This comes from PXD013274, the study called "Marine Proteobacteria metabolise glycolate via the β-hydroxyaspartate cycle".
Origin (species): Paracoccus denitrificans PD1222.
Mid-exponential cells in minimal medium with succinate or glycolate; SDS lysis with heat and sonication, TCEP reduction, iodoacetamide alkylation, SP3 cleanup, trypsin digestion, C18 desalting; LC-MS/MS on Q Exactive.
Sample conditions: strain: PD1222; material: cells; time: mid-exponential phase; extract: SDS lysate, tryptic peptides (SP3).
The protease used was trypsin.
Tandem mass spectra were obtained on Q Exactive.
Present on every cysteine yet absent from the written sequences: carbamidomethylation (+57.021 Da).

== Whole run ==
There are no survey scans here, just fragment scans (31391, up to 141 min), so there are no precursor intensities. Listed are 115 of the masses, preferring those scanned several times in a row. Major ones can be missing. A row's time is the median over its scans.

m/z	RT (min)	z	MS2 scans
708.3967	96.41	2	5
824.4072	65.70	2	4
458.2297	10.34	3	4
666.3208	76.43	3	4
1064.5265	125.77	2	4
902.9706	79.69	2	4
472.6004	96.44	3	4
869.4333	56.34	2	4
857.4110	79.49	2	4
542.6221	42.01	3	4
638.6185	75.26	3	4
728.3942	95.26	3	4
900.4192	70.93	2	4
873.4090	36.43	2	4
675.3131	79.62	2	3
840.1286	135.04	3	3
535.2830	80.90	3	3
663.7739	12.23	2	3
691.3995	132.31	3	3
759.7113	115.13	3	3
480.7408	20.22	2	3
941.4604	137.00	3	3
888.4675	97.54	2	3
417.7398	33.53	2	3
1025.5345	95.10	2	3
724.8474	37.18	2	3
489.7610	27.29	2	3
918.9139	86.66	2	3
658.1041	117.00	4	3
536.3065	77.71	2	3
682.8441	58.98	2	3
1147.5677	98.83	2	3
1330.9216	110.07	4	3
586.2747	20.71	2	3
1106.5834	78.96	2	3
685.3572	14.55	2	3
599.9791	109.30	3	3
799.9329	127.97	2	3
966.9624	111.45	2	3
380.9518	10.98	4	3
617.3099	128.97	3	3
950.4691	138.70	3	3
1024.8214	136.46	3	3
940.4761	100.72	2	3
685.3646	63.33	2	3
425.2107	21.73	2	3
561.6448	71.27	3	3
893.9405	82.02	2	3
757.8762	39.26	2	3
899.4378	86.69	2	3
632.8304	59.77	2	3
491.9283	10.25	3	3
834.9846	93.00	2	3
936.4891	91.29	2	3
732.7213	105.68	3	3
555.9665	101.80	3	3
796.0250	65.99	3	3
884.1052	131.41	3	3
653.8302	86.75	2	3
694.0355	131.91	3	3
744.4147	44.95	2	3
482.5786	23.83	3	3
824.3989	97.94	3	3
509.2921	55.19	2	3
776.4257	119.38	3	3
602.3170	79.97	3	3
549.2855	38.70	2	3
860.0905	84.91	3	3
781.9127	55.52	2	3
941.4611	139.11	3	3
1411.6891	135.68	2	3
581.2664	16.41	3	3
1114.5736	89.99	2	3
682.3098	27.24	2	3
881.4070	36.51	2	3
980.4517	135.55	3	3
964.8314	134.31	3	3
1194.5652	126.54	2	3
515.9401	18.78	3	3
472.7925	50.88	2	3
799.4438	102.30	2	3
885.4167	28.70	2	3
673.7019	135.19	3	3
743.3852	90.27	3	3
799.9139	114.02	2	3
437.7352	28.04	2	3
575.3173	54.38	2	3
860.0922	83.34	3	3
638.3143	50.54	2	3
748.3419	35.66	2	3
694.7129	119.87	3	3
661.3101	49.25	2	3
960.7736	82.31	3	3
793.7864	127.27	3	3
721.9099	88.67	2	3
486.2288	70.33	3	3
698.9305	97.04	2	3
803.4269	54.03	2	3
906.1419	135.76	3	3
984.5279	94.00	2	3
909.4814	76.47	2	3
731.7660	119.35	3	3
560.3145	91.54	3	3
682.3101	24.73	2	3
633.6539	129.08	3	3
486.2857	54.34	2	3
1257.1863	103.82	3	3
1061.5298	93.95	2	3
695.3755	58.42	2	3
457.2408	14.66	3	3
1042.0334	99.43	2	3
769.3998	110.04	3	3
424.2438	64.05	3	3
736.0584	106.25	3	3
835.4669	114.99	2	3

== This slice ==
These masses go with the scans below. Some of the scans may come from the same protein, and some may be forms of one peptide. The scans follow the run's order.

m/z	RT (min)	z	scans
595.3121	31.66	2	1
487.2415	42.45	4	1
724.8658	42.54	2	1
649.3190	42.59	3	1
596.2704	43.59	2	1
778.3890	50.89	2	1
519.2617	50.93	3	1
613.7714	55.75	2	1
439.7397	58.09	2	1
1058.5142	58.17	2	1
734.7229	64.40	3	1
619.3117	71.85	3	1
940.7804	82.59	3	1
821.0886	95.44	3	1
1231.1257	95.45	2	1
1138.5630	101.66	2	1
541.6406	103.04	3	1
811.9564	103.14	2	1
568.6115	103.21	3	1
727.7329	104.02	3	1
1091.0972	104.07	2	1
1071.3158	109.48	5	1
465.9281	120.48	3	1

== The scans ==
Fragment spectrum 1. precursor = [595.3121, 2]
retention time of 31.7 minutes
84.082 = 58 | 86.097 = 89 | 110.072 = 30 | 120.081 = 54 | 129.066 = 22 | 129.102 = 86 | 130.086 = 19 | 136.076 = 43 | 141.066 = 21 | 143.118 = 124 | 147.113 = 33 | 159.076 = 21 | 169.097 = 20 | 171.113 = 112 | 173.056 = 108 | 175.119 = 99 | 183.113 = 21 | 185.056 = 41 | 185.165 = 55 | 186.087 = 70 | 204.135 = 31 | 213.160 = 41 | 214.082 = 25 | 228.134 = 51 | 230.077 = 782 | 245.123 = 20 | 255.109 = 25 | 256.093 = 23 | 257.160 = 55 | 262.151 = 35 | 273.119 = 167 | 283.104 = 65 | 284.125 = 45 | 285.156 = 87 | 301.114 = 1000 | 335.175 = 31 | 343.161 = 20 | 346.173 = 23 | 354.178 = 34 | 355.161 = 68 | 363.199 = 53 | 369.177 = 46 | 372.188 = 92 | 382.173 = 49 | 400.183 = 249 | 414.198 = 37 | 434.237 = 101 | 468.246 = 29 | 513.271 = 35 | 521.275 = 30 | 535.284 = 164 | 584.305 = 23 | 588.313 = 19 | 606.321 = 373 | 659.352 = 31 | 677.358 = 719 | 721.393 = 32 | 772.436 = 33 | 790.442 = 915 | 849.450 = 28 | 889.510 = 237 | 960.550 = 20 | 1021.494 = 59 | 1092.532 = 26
Peaks accounted for: 175.119: y1 | 262.151: y2 | 363.199: y3 | 434.237: y4 | 535.284: y5 | 606.321: y6 | 677.358: y7 | 790.442: y8 | 889.510: y9 | 960.550: y10 | 173.056: b2 | 230.077: b3 | 301.114: b4 | 400.183: b5 | 513.271: b6 | 584.305: b7 | 245.123: y2-NH3 | 346.173: y3-NH3 | 588.313: y6-H2O | 659.352: y7-H2O | 772.436: y8-H2O | 283.104: b4-H2O | 382.173: b5-H2O | 273.119: a4 | 372.188: a5 | 129.066: int(GA) | 143.118: int(AV-CO) | 171.113: int(AV) | 185.165: int(VL-CO) | 186.087: int(GGA) | 213.160: int(VL) | 228.134: int(GAV) | 285.156: int(GGAV) | 86.097: immonium L/I
Proposed peptides:
1. DGGAVLAATATSR 0.99
Source protein: Propionate 3-nitronate monooxygenase (Pden_3785, A1B8K7)

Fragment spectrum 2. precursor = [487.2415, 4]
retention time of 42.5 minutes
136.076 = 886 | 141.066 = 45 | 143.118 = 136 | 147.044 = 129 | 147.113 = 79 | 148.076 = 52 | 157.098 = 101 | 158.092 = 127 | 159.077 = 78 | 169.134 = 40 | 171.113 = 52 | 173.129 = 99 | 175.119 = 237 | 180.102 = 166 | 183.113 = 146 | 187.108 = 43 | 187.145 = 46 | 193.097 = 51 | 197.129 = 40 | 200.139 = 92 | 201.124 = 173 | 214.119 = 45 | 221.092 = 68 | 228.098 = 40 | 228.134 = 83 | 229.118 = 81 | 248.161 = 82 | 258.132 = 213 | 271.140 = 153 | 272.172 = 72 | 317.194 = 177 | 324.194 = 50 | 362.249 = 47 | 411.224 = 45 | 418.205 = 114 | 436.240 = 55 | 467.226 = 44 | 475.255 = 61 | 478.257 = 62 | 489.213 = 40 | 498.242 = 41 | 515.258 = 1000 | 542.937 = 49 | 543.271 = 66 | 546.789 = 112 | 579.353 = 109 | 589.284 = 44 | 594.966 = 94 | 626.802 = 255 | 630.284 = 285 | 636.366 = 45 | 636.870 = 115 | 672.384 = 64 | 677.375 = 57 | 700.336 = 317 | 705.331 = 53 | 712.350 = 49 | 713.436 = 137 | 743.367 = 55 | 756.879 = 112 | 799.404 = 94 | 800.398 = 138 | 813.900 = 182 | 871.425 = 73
Peaks accounted for: 175.119: y1 | 317.194: y3 | 799.404: y8 | 478.257: y9²⁺ | 546.789: y10²⁺ | 626.802: y11²⁺ | 418.205: y11³⁺ | 700.336: y12²⁺ | 467.226: y12³⁺ | 756.879: y13²⁺ | 813.900: y14²⁺ | 542.937: y14³⁺ | 594.966: y16³⁺ | 221.092: b2 | 158.092: y1-NH3 | 193.097: a2 | 271.140: int(GVN) | 136.076: immonium Y | 543.271: y14³⁺ 13C
Proposed peptides:
1. YGVNLFCHRPAQADAAR 0.99
Source protein: Propionate 3-nitronate monooxygenase (Pden_3785, A1B8K7)

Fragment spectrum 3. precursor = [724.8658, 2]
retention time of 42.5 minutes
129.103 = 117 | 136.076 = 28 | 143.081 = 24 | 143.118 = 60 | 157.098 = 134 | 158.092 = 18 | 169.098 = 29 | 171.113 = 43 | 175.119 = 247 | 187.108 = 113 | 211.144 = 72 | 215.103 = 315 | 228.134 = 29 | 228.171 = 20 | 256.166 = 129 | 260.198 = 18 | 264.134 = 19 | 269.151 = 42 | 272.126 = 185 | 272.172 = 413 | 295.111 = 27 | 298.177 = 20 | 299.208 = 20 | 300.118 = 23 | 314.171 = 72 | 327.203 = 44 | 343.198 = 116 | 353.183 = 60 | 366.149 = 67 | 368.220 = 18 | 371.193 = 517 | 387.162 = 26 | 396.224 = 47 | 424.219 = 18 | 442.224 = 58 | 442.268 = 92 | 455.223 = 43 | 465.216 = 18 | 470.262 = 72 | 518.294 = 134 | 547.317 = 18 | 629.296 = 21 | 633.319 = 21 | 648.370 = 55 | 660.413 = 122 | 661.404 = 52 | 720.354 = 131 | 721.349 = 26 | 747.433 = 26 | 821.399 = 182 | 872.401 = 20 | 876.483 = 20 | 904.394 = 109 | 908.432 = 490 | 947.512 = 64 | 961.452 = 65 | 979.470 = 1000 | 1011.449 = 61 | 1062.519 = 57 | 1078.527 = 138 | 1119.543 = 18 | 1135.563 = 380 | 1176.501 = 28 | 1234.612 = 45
Peaks accounted for: 175.119: y1 | 518.294: y4 | 633.319: y5 | 720.354: y6 | 821.399: y7 | 908.432: y8 | 979.470: y9 | 1078.527: y10 | 1135.563: y11 | 215.103: b2 | 314.171: b3 | 371.193: b4 | 470.262: b5 | 158.092: y1-NH3 | 961.452: y9-H2O | 353.183: b4-H2O | 187.108: a2 | 343.198: a4 | 442.268: a5 | 129.103: int(VG-CO) | 143.118: int(VA-CO) | 157.098: int(VG) | 171.113: int(VA) | 228.134: int(GVA) | 256.166: int(VGV) | 272.126: int(DVG) | 327.203: int(VGVA)
Proposed peptides:
1. VDVGVASTSDTLER 0.99
Source protein: Amino acid ABC transporter substrate-binding protein, PAAT family (Pden_4864, A1BBN0)
Further peaks fit a co-eluting peptide: AADDEAEVTLTASR/2 at m/z 724.84, with 143.081: b2 | 547.317: y5 | 648.370: y6 | 747.433: y7 | 876.483: y8 | 947.512: y9

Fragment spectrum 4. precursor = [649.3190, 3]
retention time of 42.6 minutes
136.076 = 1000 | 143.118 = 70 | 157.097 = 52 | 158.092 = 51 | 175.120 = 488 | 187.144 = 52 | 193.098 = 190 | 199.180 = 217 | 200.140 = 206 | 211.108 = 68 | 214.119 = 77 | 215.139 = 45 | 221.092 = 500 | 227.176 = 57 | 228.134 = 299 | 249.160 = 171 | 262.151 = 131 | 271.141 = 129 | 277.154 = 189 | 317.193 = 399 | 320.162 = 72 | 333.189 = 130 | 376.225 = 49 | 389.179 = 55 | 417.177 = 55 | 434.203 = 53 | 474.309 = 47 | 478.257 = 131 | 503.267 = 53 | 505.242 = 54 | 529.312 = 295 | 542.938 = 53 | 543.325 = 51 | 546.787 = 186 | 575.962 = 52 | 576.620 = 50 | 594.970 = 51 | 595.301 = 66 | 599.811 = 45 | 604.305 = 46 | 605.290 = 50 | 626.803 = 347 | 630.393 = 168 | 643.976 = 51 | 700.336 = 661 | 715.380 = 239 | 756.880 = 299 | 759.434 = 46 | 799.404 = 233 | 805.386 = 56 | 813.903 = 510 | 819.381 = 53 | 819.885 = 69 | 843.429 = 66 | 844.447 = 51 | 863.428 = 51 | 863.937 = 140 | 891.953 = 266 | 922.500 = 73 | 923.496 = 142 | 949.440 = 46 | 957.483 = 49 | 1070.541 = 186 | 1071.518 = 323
Same neutral mass as scan 2, in a different charge state and at about the same time. Shared peaks include scan 2's y9²⁺, y10²⁺, y11²⁺, y12²⁺, y13²⁺, y14²⁺, y14³⁺ and y16³⁺.
Peaks accounted for: 175.120: y1 | 317.193: y3 | 503.267: y5 | 799.404: y8 | 478.257: y9²⁺ | 546.787: y10²⁺ | 626.803: y11²⁺ | 700.336: y12²⁺ | 756.880: y13²⁺ | 813.903: y14²⁺ | 542.938: y14³⁺ | 863.428: y15²⁺ | 575.962: y15³⁺ | 891.953: y16²⁺ | 594.970: y16³⁺ | 221.092: b2 | 320.162: b3 | 434.203: b4 | 158.092: y1-NH3 | 805.386: y14-NH3²⁺ | 417.177: b4-NH3 | 193.098: a2 | 157.097: int(GV) | 200.140: int(NL-CO) | 214.119: int(VN) | 228.134: int(NL) | 271.141: int(GVN) | 136.076: immonium Y | 595.301: y16³⁺ 13C
Proposed peptides:
1. YGVNLFCHRPAQADAAR 0.99
Source protein: Propionate 3-nitronate monooxygenase (Pden_3785, A1B8K7)

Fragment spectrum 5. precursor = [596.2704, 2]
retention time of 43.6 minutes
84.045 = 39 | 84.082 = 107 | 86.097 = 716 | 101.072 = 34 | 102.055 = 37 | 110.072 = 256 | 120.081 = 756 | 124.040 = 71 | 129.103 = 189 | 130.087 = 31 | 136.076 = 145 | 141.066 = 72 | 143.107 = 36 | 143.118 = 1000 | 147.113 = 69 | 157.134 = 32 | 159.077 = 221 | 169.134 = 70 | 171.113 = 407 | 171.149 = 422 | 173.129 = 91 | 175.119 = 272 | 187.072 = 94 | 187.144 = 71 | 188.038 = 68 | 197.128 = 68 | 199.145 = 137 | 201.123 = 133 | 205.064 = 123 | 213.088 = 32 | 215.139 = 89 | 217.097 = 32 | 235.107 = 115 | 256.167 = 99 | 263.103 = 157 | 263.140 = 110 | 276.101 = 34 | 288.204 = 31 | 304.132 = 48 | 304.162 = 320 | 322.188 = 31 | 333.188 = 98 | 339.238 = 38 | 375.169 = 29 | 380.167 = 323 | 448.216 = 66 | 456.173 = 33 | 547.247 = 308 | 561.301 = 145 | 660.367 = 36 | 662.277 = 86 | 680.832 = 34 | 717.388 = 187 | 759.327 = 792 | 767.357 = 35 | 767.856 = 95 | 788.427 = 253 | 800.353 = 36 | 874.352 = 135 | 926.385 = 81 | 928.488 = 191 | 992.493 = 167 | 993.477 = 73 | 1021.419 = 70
Peaks accounted for: 175.119: y1 | 304.162: y2 | 547.247: y5 | 662.277: y6 | 759.327: y7 | 380.167: y7²⁺ | 874.352: y8 | 1021.419: y9 | 171.113: b2 | 143.118: a2 | 159.077: int(AD-CO) | 187.072: int(AD) | 213.088: int(DP) | 235.107: int(FD-CO) | 263.103: int(FD) | 456.173: int(PDGAD) | 84.045: immonium E-H2O | 86.097: immonium L/I | 102.055: immonium E | 120.081: immonium F
Proposed peptides:
1. GIFDPDGADER 0.99
Source protein: Propionate 3-nitronate monooxygenase (Pden_3785, A1B8K7)

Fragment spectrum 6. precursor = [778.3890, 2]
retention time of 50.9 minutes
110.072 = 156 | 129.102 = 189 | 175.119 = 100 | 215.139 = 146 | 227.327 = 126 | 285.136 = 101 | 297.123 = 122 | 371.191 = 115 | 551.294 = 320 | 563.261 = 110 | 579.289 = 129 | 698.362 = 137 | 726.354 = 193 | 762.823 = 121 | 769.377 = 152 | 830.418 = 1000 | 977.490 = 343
Peaks accounted for: 563.261: y5 | 830.418: y8 | 977.490: y9 | 371.191: b3 | 579.289: b5 | 726.354: b6 | 129.102: y1-H2O | 215.139: a2 | 551.294: a5 | 698.362: a6 | 769.377: parent-H2O²⁺ | 285.136: int(HF) | 110.072: immonium H
Proposed peptides:
1. EIQAHFPGLGACQK 0.90
Source protein: Propionate 3-nitronate monooxygenase (Pden_3785, A1B8K7)

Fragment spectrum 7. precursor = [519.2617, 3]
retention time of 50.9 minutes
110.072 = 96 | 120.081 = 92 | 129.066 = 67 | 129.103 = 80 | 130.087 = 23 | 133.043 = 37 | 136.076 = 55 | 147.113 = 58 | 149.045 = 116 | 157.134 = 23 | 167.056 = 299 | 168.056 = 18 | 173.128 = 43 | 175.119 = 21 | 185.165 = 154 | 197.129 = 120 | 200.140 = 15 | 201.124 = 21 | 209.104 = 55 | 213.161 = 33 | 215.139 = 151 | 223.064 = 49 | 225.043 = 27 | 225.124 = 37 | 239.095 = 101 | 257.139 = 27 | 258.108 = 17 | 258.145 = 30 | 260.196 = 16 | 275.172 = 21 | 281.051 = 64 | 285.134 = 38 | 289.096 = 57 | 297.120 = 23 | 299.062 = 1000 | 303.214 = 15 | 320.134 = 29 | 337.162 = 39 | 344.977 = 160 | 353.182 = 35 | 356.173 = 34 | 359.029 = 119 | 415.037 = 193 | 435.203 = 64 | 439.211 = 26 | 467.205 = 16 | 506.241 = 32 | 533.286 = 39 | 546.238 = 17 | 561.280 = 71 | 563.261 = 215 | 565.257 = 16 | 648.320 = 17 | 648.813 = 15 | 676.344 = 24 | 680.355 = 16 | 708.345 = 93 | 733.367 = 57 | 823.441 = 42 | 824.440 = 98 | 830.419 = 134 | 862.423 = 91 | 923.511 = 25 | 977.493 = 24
The same neutral mass as scan 6, in a different charge state and at about the same time. Shared peaks include that scan's y5, y8 and y9.
Peaks accounted for: 147.113: y1 | 275.172: y2 | 435.203: y3 | 506.241: y4 | 563.261: y5 | 676.344: y6 | 733.367: y7 | 830.419: y8 | 977.493: y9 | 129.103: y1-H2O | 130.087: y1-NH3 | 258.145: y2-NH3 | 546.238: y5-NH3 | 648.813: y12-NH3²⁺ | 225.124: b2-H2O | 353.182: b3-H2O | 708.345: b6-H2O | 862.423: b8-H2O | 215.139: a2 | 289.096: int(GAC) | 337.162: int(QAH) | 356.173: int(AHF) | 439.211: int(HFPG) | 110.072: immonium H | 120.081: immonium F | 133.043: immonium C(cam)
Proposed peptides:
1. EIQAHFPGLGACQK 0.99
Source protein: Propionate 3-nitronate monooxygenase (Pden_3785, A1B8K7)

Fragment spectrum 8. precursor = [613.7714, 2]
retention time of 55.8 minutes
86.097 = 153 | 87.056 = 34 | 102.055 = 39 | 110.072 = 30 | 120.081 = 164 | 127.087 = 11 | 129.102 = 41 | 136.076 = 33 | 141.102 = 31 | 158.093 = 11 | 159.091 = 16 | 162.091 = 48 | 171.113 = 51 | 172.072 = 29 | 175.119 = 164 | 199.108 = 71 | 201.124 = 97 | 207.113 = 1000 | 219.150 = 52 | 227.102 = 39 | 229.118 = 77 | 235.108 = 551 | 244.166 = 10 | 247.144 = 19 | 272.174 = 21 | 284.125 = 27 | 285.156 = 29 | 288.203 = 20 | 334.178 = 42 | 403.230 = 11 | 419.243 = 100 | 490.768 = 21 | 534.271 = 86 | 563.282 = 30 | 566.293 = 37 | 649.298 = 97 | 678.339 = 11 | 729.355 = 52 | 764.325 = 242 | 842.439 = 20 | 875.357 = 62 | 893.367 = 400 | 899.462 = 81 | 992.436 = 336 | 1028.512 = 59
Peaks accounted for: 175.119: y1 | 288.203: y2 | 419.243: y3 | 534.271: y4 | 649.298: y5 | 764.325: y6 | 893.367: y7 | 992.436: y8 | 235.108: b2 | 334.178: b3 | 158.093: y1-NH3 | 875.357: y7-H2O | 207.113: a2 | 201.124: int(VE-CO) | 219.150: int(FV-CO) | 229.118: int(VE) | 247.144: int(FV) | 86.097: immonium L/I | 102.055: immonium E | 120.081: immonium F
Proposed peptides:
1. SFVEDDDMLR 0.99
Source protein: Propionate 3-nitronate monooxygenase (Pden_3785, A1B8K7)

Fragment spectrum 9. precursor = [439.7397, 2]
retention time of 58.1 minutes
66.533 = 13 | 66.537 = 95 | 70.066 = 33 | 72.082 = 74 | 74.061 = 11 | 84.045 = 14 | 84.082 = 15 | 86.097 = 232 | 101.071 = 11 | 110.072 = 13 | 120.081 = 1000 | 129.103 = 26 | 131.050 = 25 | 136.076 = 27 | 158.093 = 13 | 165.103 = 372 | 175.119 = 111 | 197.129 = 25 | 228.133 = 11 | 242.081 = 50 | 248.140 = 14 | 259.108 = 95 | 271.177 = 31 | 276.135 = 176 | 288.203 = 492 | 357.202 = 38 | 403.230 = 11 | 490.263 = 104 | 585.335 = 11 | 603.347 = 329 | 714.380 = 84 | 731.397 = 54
Peaks accounted for: 175.119: y1 | 288.203: y2 | 403.230: y3 | 490.263: y4 | 603.347: y5 | 276.135: b2 | 158.093: y1-NH3 | 271.177: y2-NH3 | 585.335: y5-H2O | 714.380: y6-NH3 | 357.202: y6-H2O²⁺ | 259.108: b2-NH3 | 248.140: a2 | 84.045: immonium Q-NH3 | 86.097: immonium L/I | 101.071: immonium Q | 120.081: immonium F
Proposed peptides:
1. FQLSDLR 0.99
Source protein: Propionate 3-nitronate monooxygenase (Pden_3785, A1B8K7)

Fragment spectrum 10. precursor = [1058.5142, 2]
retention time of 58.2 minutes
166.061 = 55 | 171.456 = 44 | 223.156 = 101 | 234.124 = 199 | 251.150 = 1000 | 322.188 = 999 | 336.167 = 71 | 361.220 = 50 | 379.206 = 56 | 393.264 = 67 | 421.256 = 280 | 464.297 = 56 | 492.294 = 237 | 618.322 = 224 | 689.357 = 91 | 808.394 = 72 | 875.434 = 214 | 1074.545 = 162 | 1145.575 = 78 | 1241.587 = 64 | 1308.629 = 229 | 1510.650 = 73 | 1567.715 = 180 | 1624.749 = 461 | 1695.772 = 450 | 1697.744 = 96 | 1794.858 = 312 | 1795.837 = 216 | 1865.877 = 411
Peaks accounted for: 361.220: y3 | 618.322: y6 | 689.357: y7 | 875.434: y8 | 1145.575: y11 | 1308.629: y12 | 1567.715: y15 | 1624.749: y16 | 1695.772: y17 | 1865.877: y19 | 251.150: b2 | 322.188: b3 | 421.256: b4 | 492.294: b5 | 808.394: b9 | 1241.587: b13 | 223.156: a2 | 393.264: a4 | 464.297: a5
Proposed peptides:
1. LHAVAGGSDYAAQWAGAEVSR 0.99
Source protein: Propionate 3-nitronate monooxygenase (Pden_3785, A1B8K7)

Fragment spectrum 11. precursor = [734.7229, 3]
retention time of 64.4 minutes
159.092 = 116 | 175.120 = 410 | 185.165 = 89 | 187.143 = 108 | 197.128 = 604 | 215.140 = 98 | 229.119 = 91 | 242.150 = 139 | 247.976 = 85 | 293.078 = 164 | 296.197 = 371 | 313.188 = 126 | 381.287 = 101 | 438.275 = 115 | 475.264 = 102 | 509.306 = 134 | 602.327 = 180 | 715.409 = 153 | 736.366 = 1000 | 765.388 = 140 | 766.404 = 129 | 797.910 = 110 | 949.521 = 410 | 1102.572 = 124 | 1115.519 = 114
Peaks accounted for: 175.120: y1 | 602.327: y6 | 715.409: y7 | 949.521: y9 | 475.264: y9²⁺ | 797.910: y16²⁺ | 197.128: b2 | 296.197: b3 | 229.119: int(EV) | 242.150: int(IQ) | 313.188: int(IQA) | 438.275: int(PVIQ) | 509.306: int(PVIQA)
Proposed peptides:
1. VPVIQAPM[Oxidation]AGTATPHLAAEVGR 0.90
Source protein: Propionate 3-nitronate monooxygenase (Pden_3785, A1B8K7)

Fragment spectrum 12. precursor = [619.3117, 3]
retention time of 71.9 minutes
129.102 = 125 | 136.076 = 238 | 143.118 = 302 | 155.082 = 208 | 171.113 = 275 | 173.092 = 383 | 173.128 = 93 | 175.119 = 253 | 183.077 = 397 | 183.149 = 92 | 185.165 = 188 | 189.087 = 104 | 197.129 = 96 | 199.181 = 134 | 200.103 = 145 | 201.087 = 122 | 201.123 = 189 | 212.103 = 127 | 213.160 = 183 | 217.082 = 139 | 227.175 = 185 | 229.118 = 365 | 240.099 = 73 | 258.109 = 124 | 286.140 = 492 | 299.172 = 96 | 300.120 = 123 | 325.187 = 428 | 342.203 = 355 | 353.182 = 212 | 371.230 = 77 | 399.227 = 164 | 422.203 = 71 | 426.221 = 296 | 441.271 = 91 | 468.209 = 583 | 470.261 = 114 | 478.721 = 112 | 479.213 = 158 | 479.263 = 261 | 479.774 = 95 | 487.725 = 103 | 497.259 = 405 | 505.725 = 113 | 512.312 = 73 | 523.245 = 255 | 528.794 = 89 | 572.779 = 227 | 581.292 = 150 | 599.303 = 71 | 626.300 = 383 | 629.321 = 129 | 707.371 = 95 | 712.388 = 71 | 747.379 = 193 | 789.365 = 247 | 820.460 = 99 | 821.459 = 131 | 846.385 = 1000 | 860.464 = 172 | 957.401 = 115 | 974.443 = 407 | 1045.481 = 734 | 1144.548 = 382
Peaks accounted for: 175.119: y1 | 426.221: y4 | 497.259: y5 | 626.300: y6 | 789.365: y7 | 846.385: y8 | 974.443: y9 | 487.725: y9²⁺ | 1045.481: y10 | 523.245: y10²⁺ | 1144.548: y11 | 572.779: y11²⁺ | 629.321: y12²⁺ | 201.087: b2 | 258.109: b3 | 599.303: b6 | 712.388: b7 | 478.721: y9-H2O²⁺ | 479.213: y9-NH3²⁺ | 183.077: b2-H2O | 240.099: b3-H2O | 353.182: b4-H2O | 468.209: b5-H2O | 581.292: b6-H2O | 173.092: a2 | 143.118: int(GL-CO) | 171.113: int(GL) | 185.165: int(IV-CO) | 199.181: int(LI-CO) | 200.103: int(AQ) | 201.123: int(LD-CO) | 213.160: int(IV) | 227.175: int(LI) | 229.118: int(LD) | 286.140: int(GLD) | 299.172: int(VAQ) | 342.203: int(LDL) | 399.227: int(GLDL) | 441.271: int(DLIV) | 136.076: immonium Y
Proposed peptides:
1. EAGLDLIVAQGYEAGGHR 0.90
Source protein: Propionate 3-nitronate monooxygenase (Pden_3785, A1B8K7)

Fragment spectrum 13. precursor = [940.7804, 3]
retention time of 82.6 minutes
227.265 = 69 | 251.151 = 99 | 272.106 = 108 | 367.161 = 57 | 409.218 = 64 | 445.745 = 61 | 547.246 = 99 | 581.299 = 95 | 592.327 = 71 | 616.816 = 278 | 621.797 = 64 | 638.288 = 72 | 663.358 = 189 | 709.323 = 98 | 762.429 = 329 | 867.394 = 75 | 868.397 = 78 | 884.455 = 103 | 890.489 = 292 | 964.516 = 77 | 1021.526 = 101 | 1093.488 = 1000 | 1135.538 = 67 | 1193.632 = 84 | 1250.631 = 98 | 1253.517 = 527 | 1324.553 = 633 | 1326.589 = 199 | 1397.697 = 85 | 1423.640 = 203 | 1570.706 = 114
Peaks accounted for: 409.218: y3 | 638.288: y5 | 709.323: y6 | 867.394: y8 | 1093.488: y10 | 547.246: y10²⁺ | 1253.517: y11 | 1324.553: y12 | 1423.640: y13 | 1570.706: y14 | 251.151: b2 | 592.327: b7 | 663.358: b8 | 762.429: b9 | 890.489: b10 | 445.745: b10²⁺ | 1021.526: b11 | 1250.631: b14 | 1397.697: b15 | 581.299: b13-H2O²⁺ | 616.816: b14-H2O²⁺ | 868.397: y8 13C
Proposed peptides:
1. HLAAGAAAVQMGTAFVACPESAANDAYR 0.99
Source protein: Propionate 3-nitronate monooxygenase (Pden_3785, A1B8K7)

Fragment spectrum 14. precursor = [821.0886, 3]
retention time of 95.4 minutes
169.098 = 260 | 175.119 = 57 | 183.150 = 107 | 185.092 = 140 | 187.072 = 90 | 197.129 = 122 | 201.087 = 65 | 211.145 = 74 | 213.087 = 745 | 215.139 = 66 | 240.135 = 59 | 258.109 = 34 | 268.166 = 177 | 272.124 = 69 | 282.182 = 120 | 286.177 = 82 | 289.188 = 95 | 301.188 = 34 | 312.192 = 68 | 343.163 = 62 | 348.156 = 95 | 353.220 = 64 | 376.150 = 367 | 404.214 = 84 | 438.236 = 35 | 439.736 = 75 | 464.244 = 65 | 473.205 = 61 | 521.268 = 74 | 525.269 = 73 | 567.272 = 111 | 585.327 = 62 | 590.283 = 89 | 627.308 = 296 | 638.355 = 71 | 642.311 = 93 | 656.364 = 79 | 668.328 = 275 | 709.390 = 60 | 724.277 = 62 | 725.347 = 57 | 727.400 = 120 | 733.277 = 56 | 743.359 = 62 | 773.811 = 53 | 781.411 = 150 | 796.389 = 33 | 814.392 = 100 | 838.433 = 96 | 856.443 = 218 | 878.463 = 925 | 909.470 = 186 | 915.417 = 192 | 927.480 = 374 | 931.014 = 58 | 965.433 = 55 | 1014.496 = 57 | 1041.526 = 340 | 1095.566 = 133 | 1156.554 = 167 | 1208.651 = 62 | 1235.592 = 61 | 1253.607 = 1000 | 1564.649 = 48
Peaks accounted for: 289.188: y3 | 404.214: y4 | 668.328: y6 | 781.411: y7 | 878.463: y8 | 439.736: y8²⁺ | 1041.526: y9 | 521.268: y9²⁺ | 1156.554: y10 | 1253.607: y11 | 627.308: y11²⁺ | 215.139: b2 | 286.177: b3 | 585.327: b6 | 656.364: b7 | 727.400: b8 | 856.443: b9 | 927.480: b10 | 1095.566: b12 | 1208.651: b13 | 1235.592: y11-H2O | 197.129: b2-H2O | 268.166: b3-H2O | 638.355: b7-H2O | 709.390: b8-H2O | 838.433: b9-H2O | 909.470: b10-H2O | 169.098: int(AP) | 183.150: int(LP-CO) | 185.092: int(PD-CO) | 187.072: int(GE) | 201.087: int(EA) | 211.145: int(LP) | 213.087: int(PD) | 240.135: int(APA) | 258.109: int(GEA) | 272.124: int(EAA) | 282.182: int(PAL) | 312.192: int(PIT) | 343.163: int(AAEA) | 353.220: int(APAL) | 376.150: int(PDY) | 473.205: int(PDYP) | 590.283: int(PITYD)
Proposed peptides:
1. LTALGEAAEAPALPDYPITYDAAK 0.99
Source protein: Propionate 3-nitronate monooxygenase (Pden_3785, A1B8K7)

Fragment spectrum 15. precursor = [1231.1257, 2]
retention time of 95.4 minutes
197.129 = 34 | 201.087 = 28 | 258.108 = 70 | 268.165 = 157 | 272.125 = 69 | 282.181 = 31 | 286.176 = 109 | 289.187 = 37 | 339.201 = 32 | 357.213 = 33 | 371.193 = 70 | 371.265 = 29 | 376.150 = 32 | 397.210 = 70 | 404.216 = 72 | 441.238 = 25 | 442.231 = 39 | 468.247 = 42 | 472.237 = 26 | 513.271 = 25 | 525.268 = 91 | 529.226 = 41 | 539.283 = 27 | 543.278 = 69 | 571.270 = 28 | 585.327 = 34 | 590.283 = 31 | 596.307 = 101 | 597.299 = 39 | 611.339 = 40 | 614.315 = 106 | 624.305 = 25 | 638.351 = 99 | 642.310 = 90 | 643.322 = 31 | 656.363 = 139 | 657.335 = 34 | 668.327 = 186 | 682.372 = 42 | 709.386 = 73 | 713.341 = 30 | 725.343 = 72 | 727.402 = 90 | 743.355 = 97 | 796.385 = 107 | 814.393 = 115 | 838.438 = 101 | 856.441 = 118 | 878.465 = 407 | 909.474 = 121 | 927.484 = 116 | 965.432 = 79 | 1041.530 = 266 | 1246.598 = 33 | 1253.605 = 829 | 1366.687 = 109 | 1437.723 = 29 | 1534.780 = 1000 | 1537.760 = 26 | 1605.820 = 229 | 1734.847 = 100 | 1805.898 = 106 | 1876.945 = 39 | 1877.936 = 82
The same neutral mass as scan 14, at another charge and at about the same time. Shared peaks include that scan's b9, b10, y3, y4, y6, y8, y9 and y11.
Peaks accounted for: 289.187: y3 | 404.216: y4 | 668.327: y6 | 878.465: y8 | 1041.530: y9 | 1253.605: y11 | 1366.687: y12 | 1437.723: y13 | 1534.780: y14 | 1605.820: y15 | 1734.847: y16 | 1805.898: y17 | 1876.945: y18 | 286.176: b3 | 585.327: b6 | 656.363: b7 | 727.402: b8 | 856.441: b9 | 927.484: b10 | 197.129: b2-H2O | 268.165: b3-H2O | 638.351: b7-H2O | 709.386: b8-H2O | 838.438: b9-H2O | 909.474: b10-H2O | 201.087: int(EA) | 258.108: int(GEA) | 272.125: int(EAA) | 282.181: int(PAL) | 371.193: int(ALGE) | 376.150: int(PDY) | 397.210: int(ALPD) | 590.283: int(PITYD) | 1877.936: y18 13C
Proposed peptides:
1. LTALGEAAEAPALPDYPITYDAAK 0.99
Source protein: Propionate 3-nitronate monooxygenase (Pden_3785, A1B8K7)

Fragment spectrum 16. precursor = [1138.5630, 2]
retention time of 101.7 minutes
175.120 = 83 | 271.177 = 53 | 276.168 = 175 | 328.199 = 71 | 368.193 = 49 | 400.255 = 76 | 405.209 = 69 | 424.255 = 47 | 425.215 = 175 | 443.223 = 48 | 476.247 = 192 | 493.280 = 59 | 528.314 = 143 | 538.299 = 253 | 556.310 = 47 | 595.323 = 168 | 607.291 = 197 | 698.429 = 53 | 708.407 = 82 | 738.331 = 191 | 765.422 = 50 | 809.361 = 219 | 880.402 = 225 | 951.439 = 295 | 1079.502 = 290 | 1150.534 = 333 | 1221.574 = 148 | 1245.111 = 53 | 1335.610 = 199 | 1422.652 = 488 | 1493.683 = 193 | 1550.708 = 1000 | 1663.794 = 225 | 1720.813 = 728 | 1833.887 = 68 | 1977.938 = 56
Peaks accounted for: 175.120: y1 | 276.168: y2 | 405.209: y3 | 476.247: y4 | 607.291: y5 | 738.331: y6 | 809.361: y7 | 880.402: y8 | 951.439: y9 | 1079.502: y10 | 1150.534: y11 | 1221.574: y12 | 1335.610: y13 | 1422.652: y14 | 1493.683: y15 | 1550.708: y16 | 1663.794: y17 | 1720.813: y18 | 1833.887: y19 | 1977.938: y21 | 443.223: b6 | 556.310: b7 | 425.215: b6-H2O | 538.299: b7-H2O | 595.323: b8-H2O | 708.407: b9-H2O | 765.422: b10-H2O | 528.314: a7
Proposed peptides:
1. AGGLGSLGLGASNAAQAAAMMAETR 0.99
Source protein: Propionate 3-nitronate monooxygenase (Pden_3785, A1B8K7)

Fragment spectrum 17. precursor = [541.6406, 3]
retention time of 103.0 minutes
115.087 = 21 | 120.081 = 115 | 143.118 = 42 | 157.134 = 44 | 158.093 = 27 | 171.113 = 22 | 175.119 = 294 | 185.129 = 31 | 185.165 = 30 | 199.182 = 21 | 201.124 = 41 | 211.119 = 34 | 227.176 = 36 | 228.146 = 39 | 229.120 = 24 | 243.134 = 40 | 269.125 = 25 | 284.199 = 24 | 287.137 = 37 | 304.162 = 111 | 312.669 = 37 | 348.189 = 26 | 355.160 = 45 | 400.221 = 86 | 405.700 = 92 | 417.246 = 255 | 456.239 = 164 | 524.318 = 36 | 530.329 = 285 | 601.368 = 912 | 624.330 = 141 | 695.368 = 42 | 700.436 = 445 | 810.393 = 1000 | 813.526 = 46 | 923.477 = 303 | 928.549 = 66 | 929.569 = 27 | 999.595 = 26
Peaks accounted for: 175.119: y1 | 304.162: y2 | 417.246: y3 | 530.329: y4 | 601.368: y5 | 700.436: y6 | 813.526: y7 | 928.549: y8 | 228.146: b2 | 456.239: b4 | 624.330: b6 | 312.669: b6²⁺ | 695.368: b7 | 348.189: b7²⁺ | 810.393: b8 | 405.700: b8²⁺ | 923.477: b9 | 158.093: y1-NH3 | 287.137: y2-NH3 | 400.221: y3-NH3 | 211.119: b2-NH3 | 143.118: int(VA-CO) | 157.134: int(AL-CO) | 171.113: int(VA) | 185.129: int(AL) | 199.182: int(LL-CO) | 201.124: int(DL-CO) | 227.176: int(LL) | 229.120: int(DL) | 243.134: int(LE) | 284.199: int(LVA) | 355.160: int(PAAD)
Proposed peptides:
1. ARPMPAADLVALLER 0.99
Source protein: Propionate 3-nitronate monooxygenase (Pden_3785, A1B8K7)

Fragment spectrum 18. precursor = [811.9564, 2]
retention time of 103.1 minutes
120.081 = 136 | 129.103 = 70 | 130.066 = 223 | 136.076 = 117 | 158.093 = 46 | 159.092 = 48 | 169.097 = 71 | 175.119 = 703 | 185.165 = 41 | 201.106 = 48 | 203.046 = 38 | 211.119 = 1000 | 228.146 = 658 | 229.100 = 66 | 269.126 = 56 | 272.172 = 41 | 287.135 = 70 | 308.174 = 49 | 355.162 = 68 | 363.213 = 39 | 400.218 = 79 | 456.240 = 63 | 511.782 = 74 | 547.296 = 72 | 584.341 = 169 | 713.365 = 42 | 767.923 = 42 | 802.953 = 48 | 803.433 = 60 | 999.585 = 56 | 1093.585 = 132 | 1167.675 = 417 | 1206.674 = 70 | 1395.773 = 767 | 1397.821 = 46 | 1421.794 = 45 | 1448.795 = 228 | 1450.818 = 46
The same neutral mass as scan 17, in a different charge state and at about the same time. The peaks in common include that scan's b2, b4 and y1.
Peaks accounted for: 175.119: y1 | 999.585: y9 | 1167.675: y11 | 584.341: y11²⁺ | 1395.773: y13 | 228.146: b2 | 456.240: b4 | 511.782: b10²⁺ | 1093.585: b11 | 547.296: b11²⁺ | 1206.674: b12 | 1448.795: b14 | 158.093: y1-NH3 | 287.135: y2-NH3 | 400.218: y3-NH3 | 767.923: y14-NH3²⁺ | 211.119: b2-NH3 | 308.174: b3-NH3 | 802.953: parent-H2O²⁺ | 169.097: int(PA) | 201.106: int(PM-CO) | 229.100: int(PM) | 355.162: int(PAAD)
Proposed peptides:
1. ARPMPAADLVALLER 0.99
Source protein: Propionate 3-nitronate monooxygenase (Pden_3785, A1B8K7)

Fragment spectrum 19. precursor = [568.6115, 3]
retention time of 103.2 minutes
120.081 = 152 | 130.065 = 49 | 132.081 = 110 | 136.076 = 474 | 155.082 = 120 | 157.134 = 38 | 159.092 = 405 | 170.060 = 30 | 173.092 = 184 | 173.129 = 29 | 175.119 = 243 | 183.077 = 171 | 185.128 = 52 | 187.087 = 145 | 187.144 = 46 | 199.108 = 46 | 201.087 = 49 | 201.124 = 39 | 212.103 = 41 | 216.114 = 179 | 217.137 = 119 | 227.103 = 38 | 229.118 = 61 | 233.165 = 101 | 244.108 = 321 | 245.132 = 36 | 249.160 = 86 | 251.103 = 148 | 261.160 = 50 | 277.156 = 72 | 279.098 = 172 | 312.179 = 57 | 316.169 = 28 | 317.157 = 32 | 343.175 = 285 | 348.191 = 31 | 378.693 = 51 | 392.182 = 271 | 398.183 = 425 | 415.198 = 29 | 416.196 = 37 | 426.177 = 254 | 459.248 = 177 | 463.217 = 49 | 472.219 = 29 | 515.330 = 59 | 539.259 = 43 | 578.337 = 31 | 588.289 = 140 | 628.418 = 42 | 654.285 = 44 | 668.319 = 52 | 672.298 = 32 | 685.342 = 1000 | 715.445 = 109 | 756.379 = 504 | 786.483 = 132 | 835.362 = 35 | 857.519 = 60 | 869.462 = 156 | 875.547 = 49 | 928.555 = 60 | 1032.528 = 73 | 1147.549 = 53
Peaks accounted for: 175.119: y1 | 312.179: y2 | 459.248: y3 | 588.289: y4 | 685.342: y5 | 343.175: y5²⁺ | 756.379: y6 | 378.693: y6²⁺ | 869.462: y7 | 1032.528: y8 | 1147.549: y9 | 201.087: b2 | 672.298: b6 | 835.362: b7 | 668.319: y5-NH3 | 183.077: b2-H2O | 426.177: b4-H2O | 539.259: b5-H2O | 654.285: b6-H2O | 173.092: a2 | 157.134: int(LA-CO) | 185.128: int(LA) | 199.108: int(PE-CO) | 201.124: int(LD-CO) | 216.114: int(GW-CO) | 227.103: int(PE) | 229.118: int(LD) | 244.108: int(GW) | 249.160: int(YL-CO) | 251.103: int(DY-CO) | 277.156: int(YL) | 279.098: int(DY) | 348.191: int(YLA) | 392.182: int(LDY) | 415.198: int(WLD) | 463.217: int(DYLA) | 472.219: int(GWLD) | 120.081: immonium F | 136.076: immonium Y | 159.092: immonium W
Proposed peptides:
1. EAGWLDYLAPEFHR 0.99
Source protein: Propionate 3-nitronate monooxygenase (Pden_3785, A1B8K7)

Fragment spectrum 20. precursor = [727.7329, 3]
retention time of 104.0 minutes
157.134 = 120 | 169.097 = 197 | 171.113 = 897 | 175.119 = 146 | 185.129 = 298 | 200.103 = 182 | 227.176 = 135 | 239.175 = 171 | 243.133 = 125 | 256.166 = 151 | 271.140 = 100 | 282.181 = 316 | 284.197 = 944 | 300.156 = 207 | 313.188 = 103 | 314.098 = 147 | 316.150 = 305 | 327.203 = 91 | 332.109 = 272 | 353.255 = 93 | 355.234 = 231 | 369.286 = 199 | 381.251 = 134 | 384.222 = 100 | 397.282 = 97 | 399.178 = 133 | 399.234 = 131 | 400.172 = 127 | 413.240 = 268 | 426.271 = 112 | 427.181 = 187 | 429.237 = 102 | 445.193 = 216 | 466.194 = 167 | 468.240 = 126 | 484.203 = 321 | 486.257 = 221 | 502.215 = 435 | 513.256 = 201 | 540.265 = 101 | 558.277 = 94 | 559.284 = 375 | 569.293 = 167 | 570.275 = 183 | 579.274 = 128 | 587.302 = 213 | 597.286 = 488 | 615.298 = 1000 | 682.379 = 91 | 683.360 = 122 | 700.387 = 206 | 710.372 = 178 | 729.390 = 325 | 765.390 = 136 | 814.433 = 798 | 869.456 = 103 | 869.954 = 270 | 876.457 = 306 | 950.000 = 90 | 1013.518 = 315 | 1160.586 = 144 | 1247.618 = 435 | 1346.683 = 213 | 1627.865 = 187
Peaks accounted for: 175.119: y1 | 559.284: y5 | 729.390: y7 | 876.457: y8 | 1013.518: y9 | 1160.586: y10 | 1247.618: y11 | 1346.683: y12 | 1627.865: y15 | 814.433: y15²⁺ | 171.113: b2 | 284.197: b3 | 355.234: b4 | 426.271: b5 | 271.140: y5-H2O²⁺ | 869.456: y16-H2O²⁺ | 869.954: y16-NH3²⁺ | 157.134: int(LA-CO) | 169.097: int(PA) | 185.129: int(LA) | 200.103: int(AQ) | 256.166: int(LAA) | 282.181: int(PAL) | 381.251: int(PALV) | 384.222: int(LAAQ)
Proposed peptides:
1. AVLAAQPALVSFHFGLPSAER 0.99
Source protein: Propionate 3-nitronate monooxygenase (Pden_3785, A1B8K7)

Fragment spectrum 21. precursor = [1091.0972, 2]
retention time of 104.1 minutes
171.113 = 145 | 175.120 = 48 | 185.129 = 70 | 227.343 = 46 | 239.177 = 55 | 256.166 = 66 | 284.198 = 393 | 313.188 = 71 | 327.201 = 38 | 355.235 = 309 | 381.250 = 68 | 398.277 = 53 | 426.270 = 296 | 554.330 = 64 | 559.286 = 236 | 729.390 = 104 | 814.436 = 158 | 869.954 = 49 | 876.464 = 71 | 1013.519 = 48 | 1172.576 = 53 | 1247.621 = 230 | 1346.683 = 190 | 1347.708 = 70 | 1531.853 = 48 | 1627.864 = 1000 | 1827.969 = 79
Same neutral mass as scan 20, at another charge and at about the same time. The peaks in common include scan 20's y5, y7, y8, y9, y11, y12, y15 and y15²⁺.
Peaks accounted for: 175.120: y1 | 559.286: y5 | 729.390: y7 | 876.464: y8 | 1013.519: y9 | 1247.621: y11 | 1346.683: y12 | 1627.864: y15 | 814.436: y15²⁺ | 171.113: b2 | 284.198: b3 | 355.235: b4 | 426.270: b5 | 554.330: b6 | 869.954: y16-NH3²⁺ | 398.277: a5 | 185.129: int(LA) | 256.166: int(LAA) | 381.250: int(PALV)
Proposed peptides:
1. AVLAAQPALVSFHFGLPSAER 0.99
Source protein: Propionate 3-nitronate monooxygenase (Pden_3785, A1B8K7)

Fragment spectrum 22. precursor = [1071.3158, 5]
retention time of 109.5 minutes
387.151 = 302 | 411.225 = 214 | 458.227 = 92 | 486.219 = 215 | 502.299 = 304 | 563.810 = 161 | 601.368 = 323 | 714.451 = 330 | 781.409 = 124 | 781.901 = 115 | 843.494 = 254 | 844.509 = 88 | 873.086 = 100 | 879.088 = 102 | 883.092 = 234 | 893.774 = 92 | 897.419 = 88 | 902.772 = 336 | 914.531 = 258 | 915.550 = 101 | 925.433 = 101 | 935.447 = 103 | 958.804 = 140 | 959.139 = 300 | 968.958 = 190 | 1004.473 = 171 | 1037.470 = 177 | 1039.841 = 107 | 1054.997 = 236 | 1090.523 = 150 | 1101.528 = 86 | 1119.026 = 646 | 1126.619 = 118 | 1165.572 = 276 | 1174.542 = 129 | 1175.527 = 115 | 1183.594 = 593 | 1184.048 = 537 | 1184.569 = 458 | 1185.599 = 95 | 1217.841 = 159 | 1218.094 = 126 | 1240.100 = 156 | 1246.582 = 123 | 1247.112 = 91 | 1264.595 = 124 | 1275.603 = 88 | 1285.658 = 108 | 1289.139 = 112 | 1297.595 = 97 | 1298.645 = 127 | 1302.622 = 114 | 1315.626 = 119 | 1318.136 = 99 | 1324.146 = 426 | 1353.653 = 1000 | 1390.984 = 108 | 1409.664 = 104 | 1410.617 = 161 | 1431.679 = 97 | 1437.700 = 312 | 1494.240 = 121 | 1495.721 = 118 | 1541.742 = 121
Peaks accounted for: nothing assigned
Proposed peptides: not identified

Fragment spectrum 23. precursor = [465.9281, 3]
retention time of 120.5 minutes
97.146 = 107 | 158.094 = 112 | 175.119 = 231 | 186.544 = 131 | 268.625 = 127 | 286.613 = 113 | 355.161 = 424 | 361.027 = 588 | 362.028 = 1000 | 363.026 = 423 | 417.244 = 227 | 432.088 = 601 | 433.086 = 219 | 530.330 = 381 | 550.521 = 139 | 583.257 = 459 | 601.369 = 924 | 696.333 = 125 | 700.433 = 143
Relative to scan 17, the neutral mass is about 227.14 Da lighter. Shared peaks include that scan's y1, y3, y4, y5 and y6. Shifted by that mass: that scan's b8 to 583.257 (b6 here), b9 to 696.333 (b7 here).
Peaks accounted for: 175.119: y1 | 417.244: y3 | 530.330: y4 | 601.369: y5 | 700.433: y6 | 583.257: b6 | 696.333: b7 | 158.094: y1-NH3 | 355.161: int(PAAD)
Proposed peptides:
1. PMPAADLVALLER 0.99
Source protein: Propionate 3-nitronate monooxygenase (Pden_3785, A1B8K7)

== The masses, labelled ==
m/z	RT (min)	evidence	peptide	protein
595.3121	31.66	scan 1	DGGAVLAATATSR	Propionate 3-nitronate monooxygenase (A1B8K7)
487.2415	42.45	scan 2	YGVNLFCHRPAQADAAR	Propionate 3-nitronate monooxygenase (A1B8K7)
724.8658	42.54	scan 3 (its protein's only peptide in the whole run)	VDVGVASTSDTLER	Amino acid ABC transporter substrate-binding protein, PAAT family (A1BBN0) (rests on one peptide)
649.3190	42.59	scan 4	YGVNLFCHRPAQADAAR	Propionate 3-nitronate monooxygenase (A1B8K7)
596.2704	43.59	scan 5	GIFDPDGADER	Propionate 3-nitronate monooxygenase (A1B8K7)
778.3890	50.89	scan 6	EIQAHFPGLGACQK	Propionate 3-nitronate monooxygenase (A1B8K7)
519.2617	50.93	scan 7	EIQAHFPGLGACQK	Propionate 3-nitronate monooxygenase (A1B8K7)
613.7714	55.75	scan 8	SFVEDDDMLR	Propionate 3-nitronate monooxygenase (A1B8K7)
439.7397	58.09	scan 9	FQLSDLR	Propionate 3-nitronate monooxygenase (A1B8K7)
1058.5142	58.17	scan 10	LHAVAGGSDYAAQWAGAEVSR	Propionate 3-nitronate monooxygenase (A1B8K7)
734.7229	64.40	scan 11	VPVIQAPM[Oxidation]AGTATPHLAAEVGR	Propionate 3-nitronate monooxygenase (A1B8K7)
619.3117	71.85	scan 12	EAGLDLIVAQGYEAGGHR	Propionate 3-nitronate monooxygenase (A1B8K7)
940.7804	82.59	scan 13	HLAAGAAAVQMGTAFVACPESAANDAYR	Propionate 3-nitronate monooxygenase (A1B8K7)
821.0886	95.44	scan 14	LTALGEAAEAPALPDYPITYDAAK	Propionate 3-nitronate monooxygenase (A1B8K7)
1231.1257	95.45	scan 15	LTALGEAAEAPALPDYPITYDAAK	Propionate 3-nitronate monooxygenase (A1B8K7)
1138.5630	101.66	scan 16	AGGLGSLGLGASNAAQAAAMMAETR	Propionate 3-nitronate monooxygenase (A1B8K7)
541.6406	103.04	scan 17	ARPMPAADLVALLER	Propionate 3-nitronate monooxygenase (A1B8K7)
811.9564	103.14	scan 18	ARPMPAADLVALLER	Propionate 3-nitronate monooxygenase (A1B8K7)
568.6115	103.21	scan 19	EAGWLDYLAPEFHR	Propionate 3-nitronate monooxygenase (A1B8K7)
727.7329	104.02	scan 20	AVLAAQPALVSFHFGLPSAER	Propionate 3-nitronate monooxygenase (A1B8K7)
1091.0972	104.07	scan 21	AVLAAQPALVSFHFGLPSAER	Propionate 3-nitronate monooxygenase (A1B8K7)
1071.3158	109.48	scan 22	no label	-
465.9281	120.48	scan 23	PMPAADLVALLER	Propionate 3-nitronate monooxygenase (A1B8K7)

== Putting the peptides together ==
- Scans 1, 2, 4, 5, 6, 7, 8, 9, 10, 11, 12, 13, 14, 15, 16, 17, 18, 19, 20, 21 and 23: 16 peptides of Propionate 3-nitronate monooxygenase (Pden_3785, A1B8K7). These scans cover residues 5-58, 66-96, 111-141, 147-159, 167-195, 227-254, 283-306 and 308-357 of its 359 residues.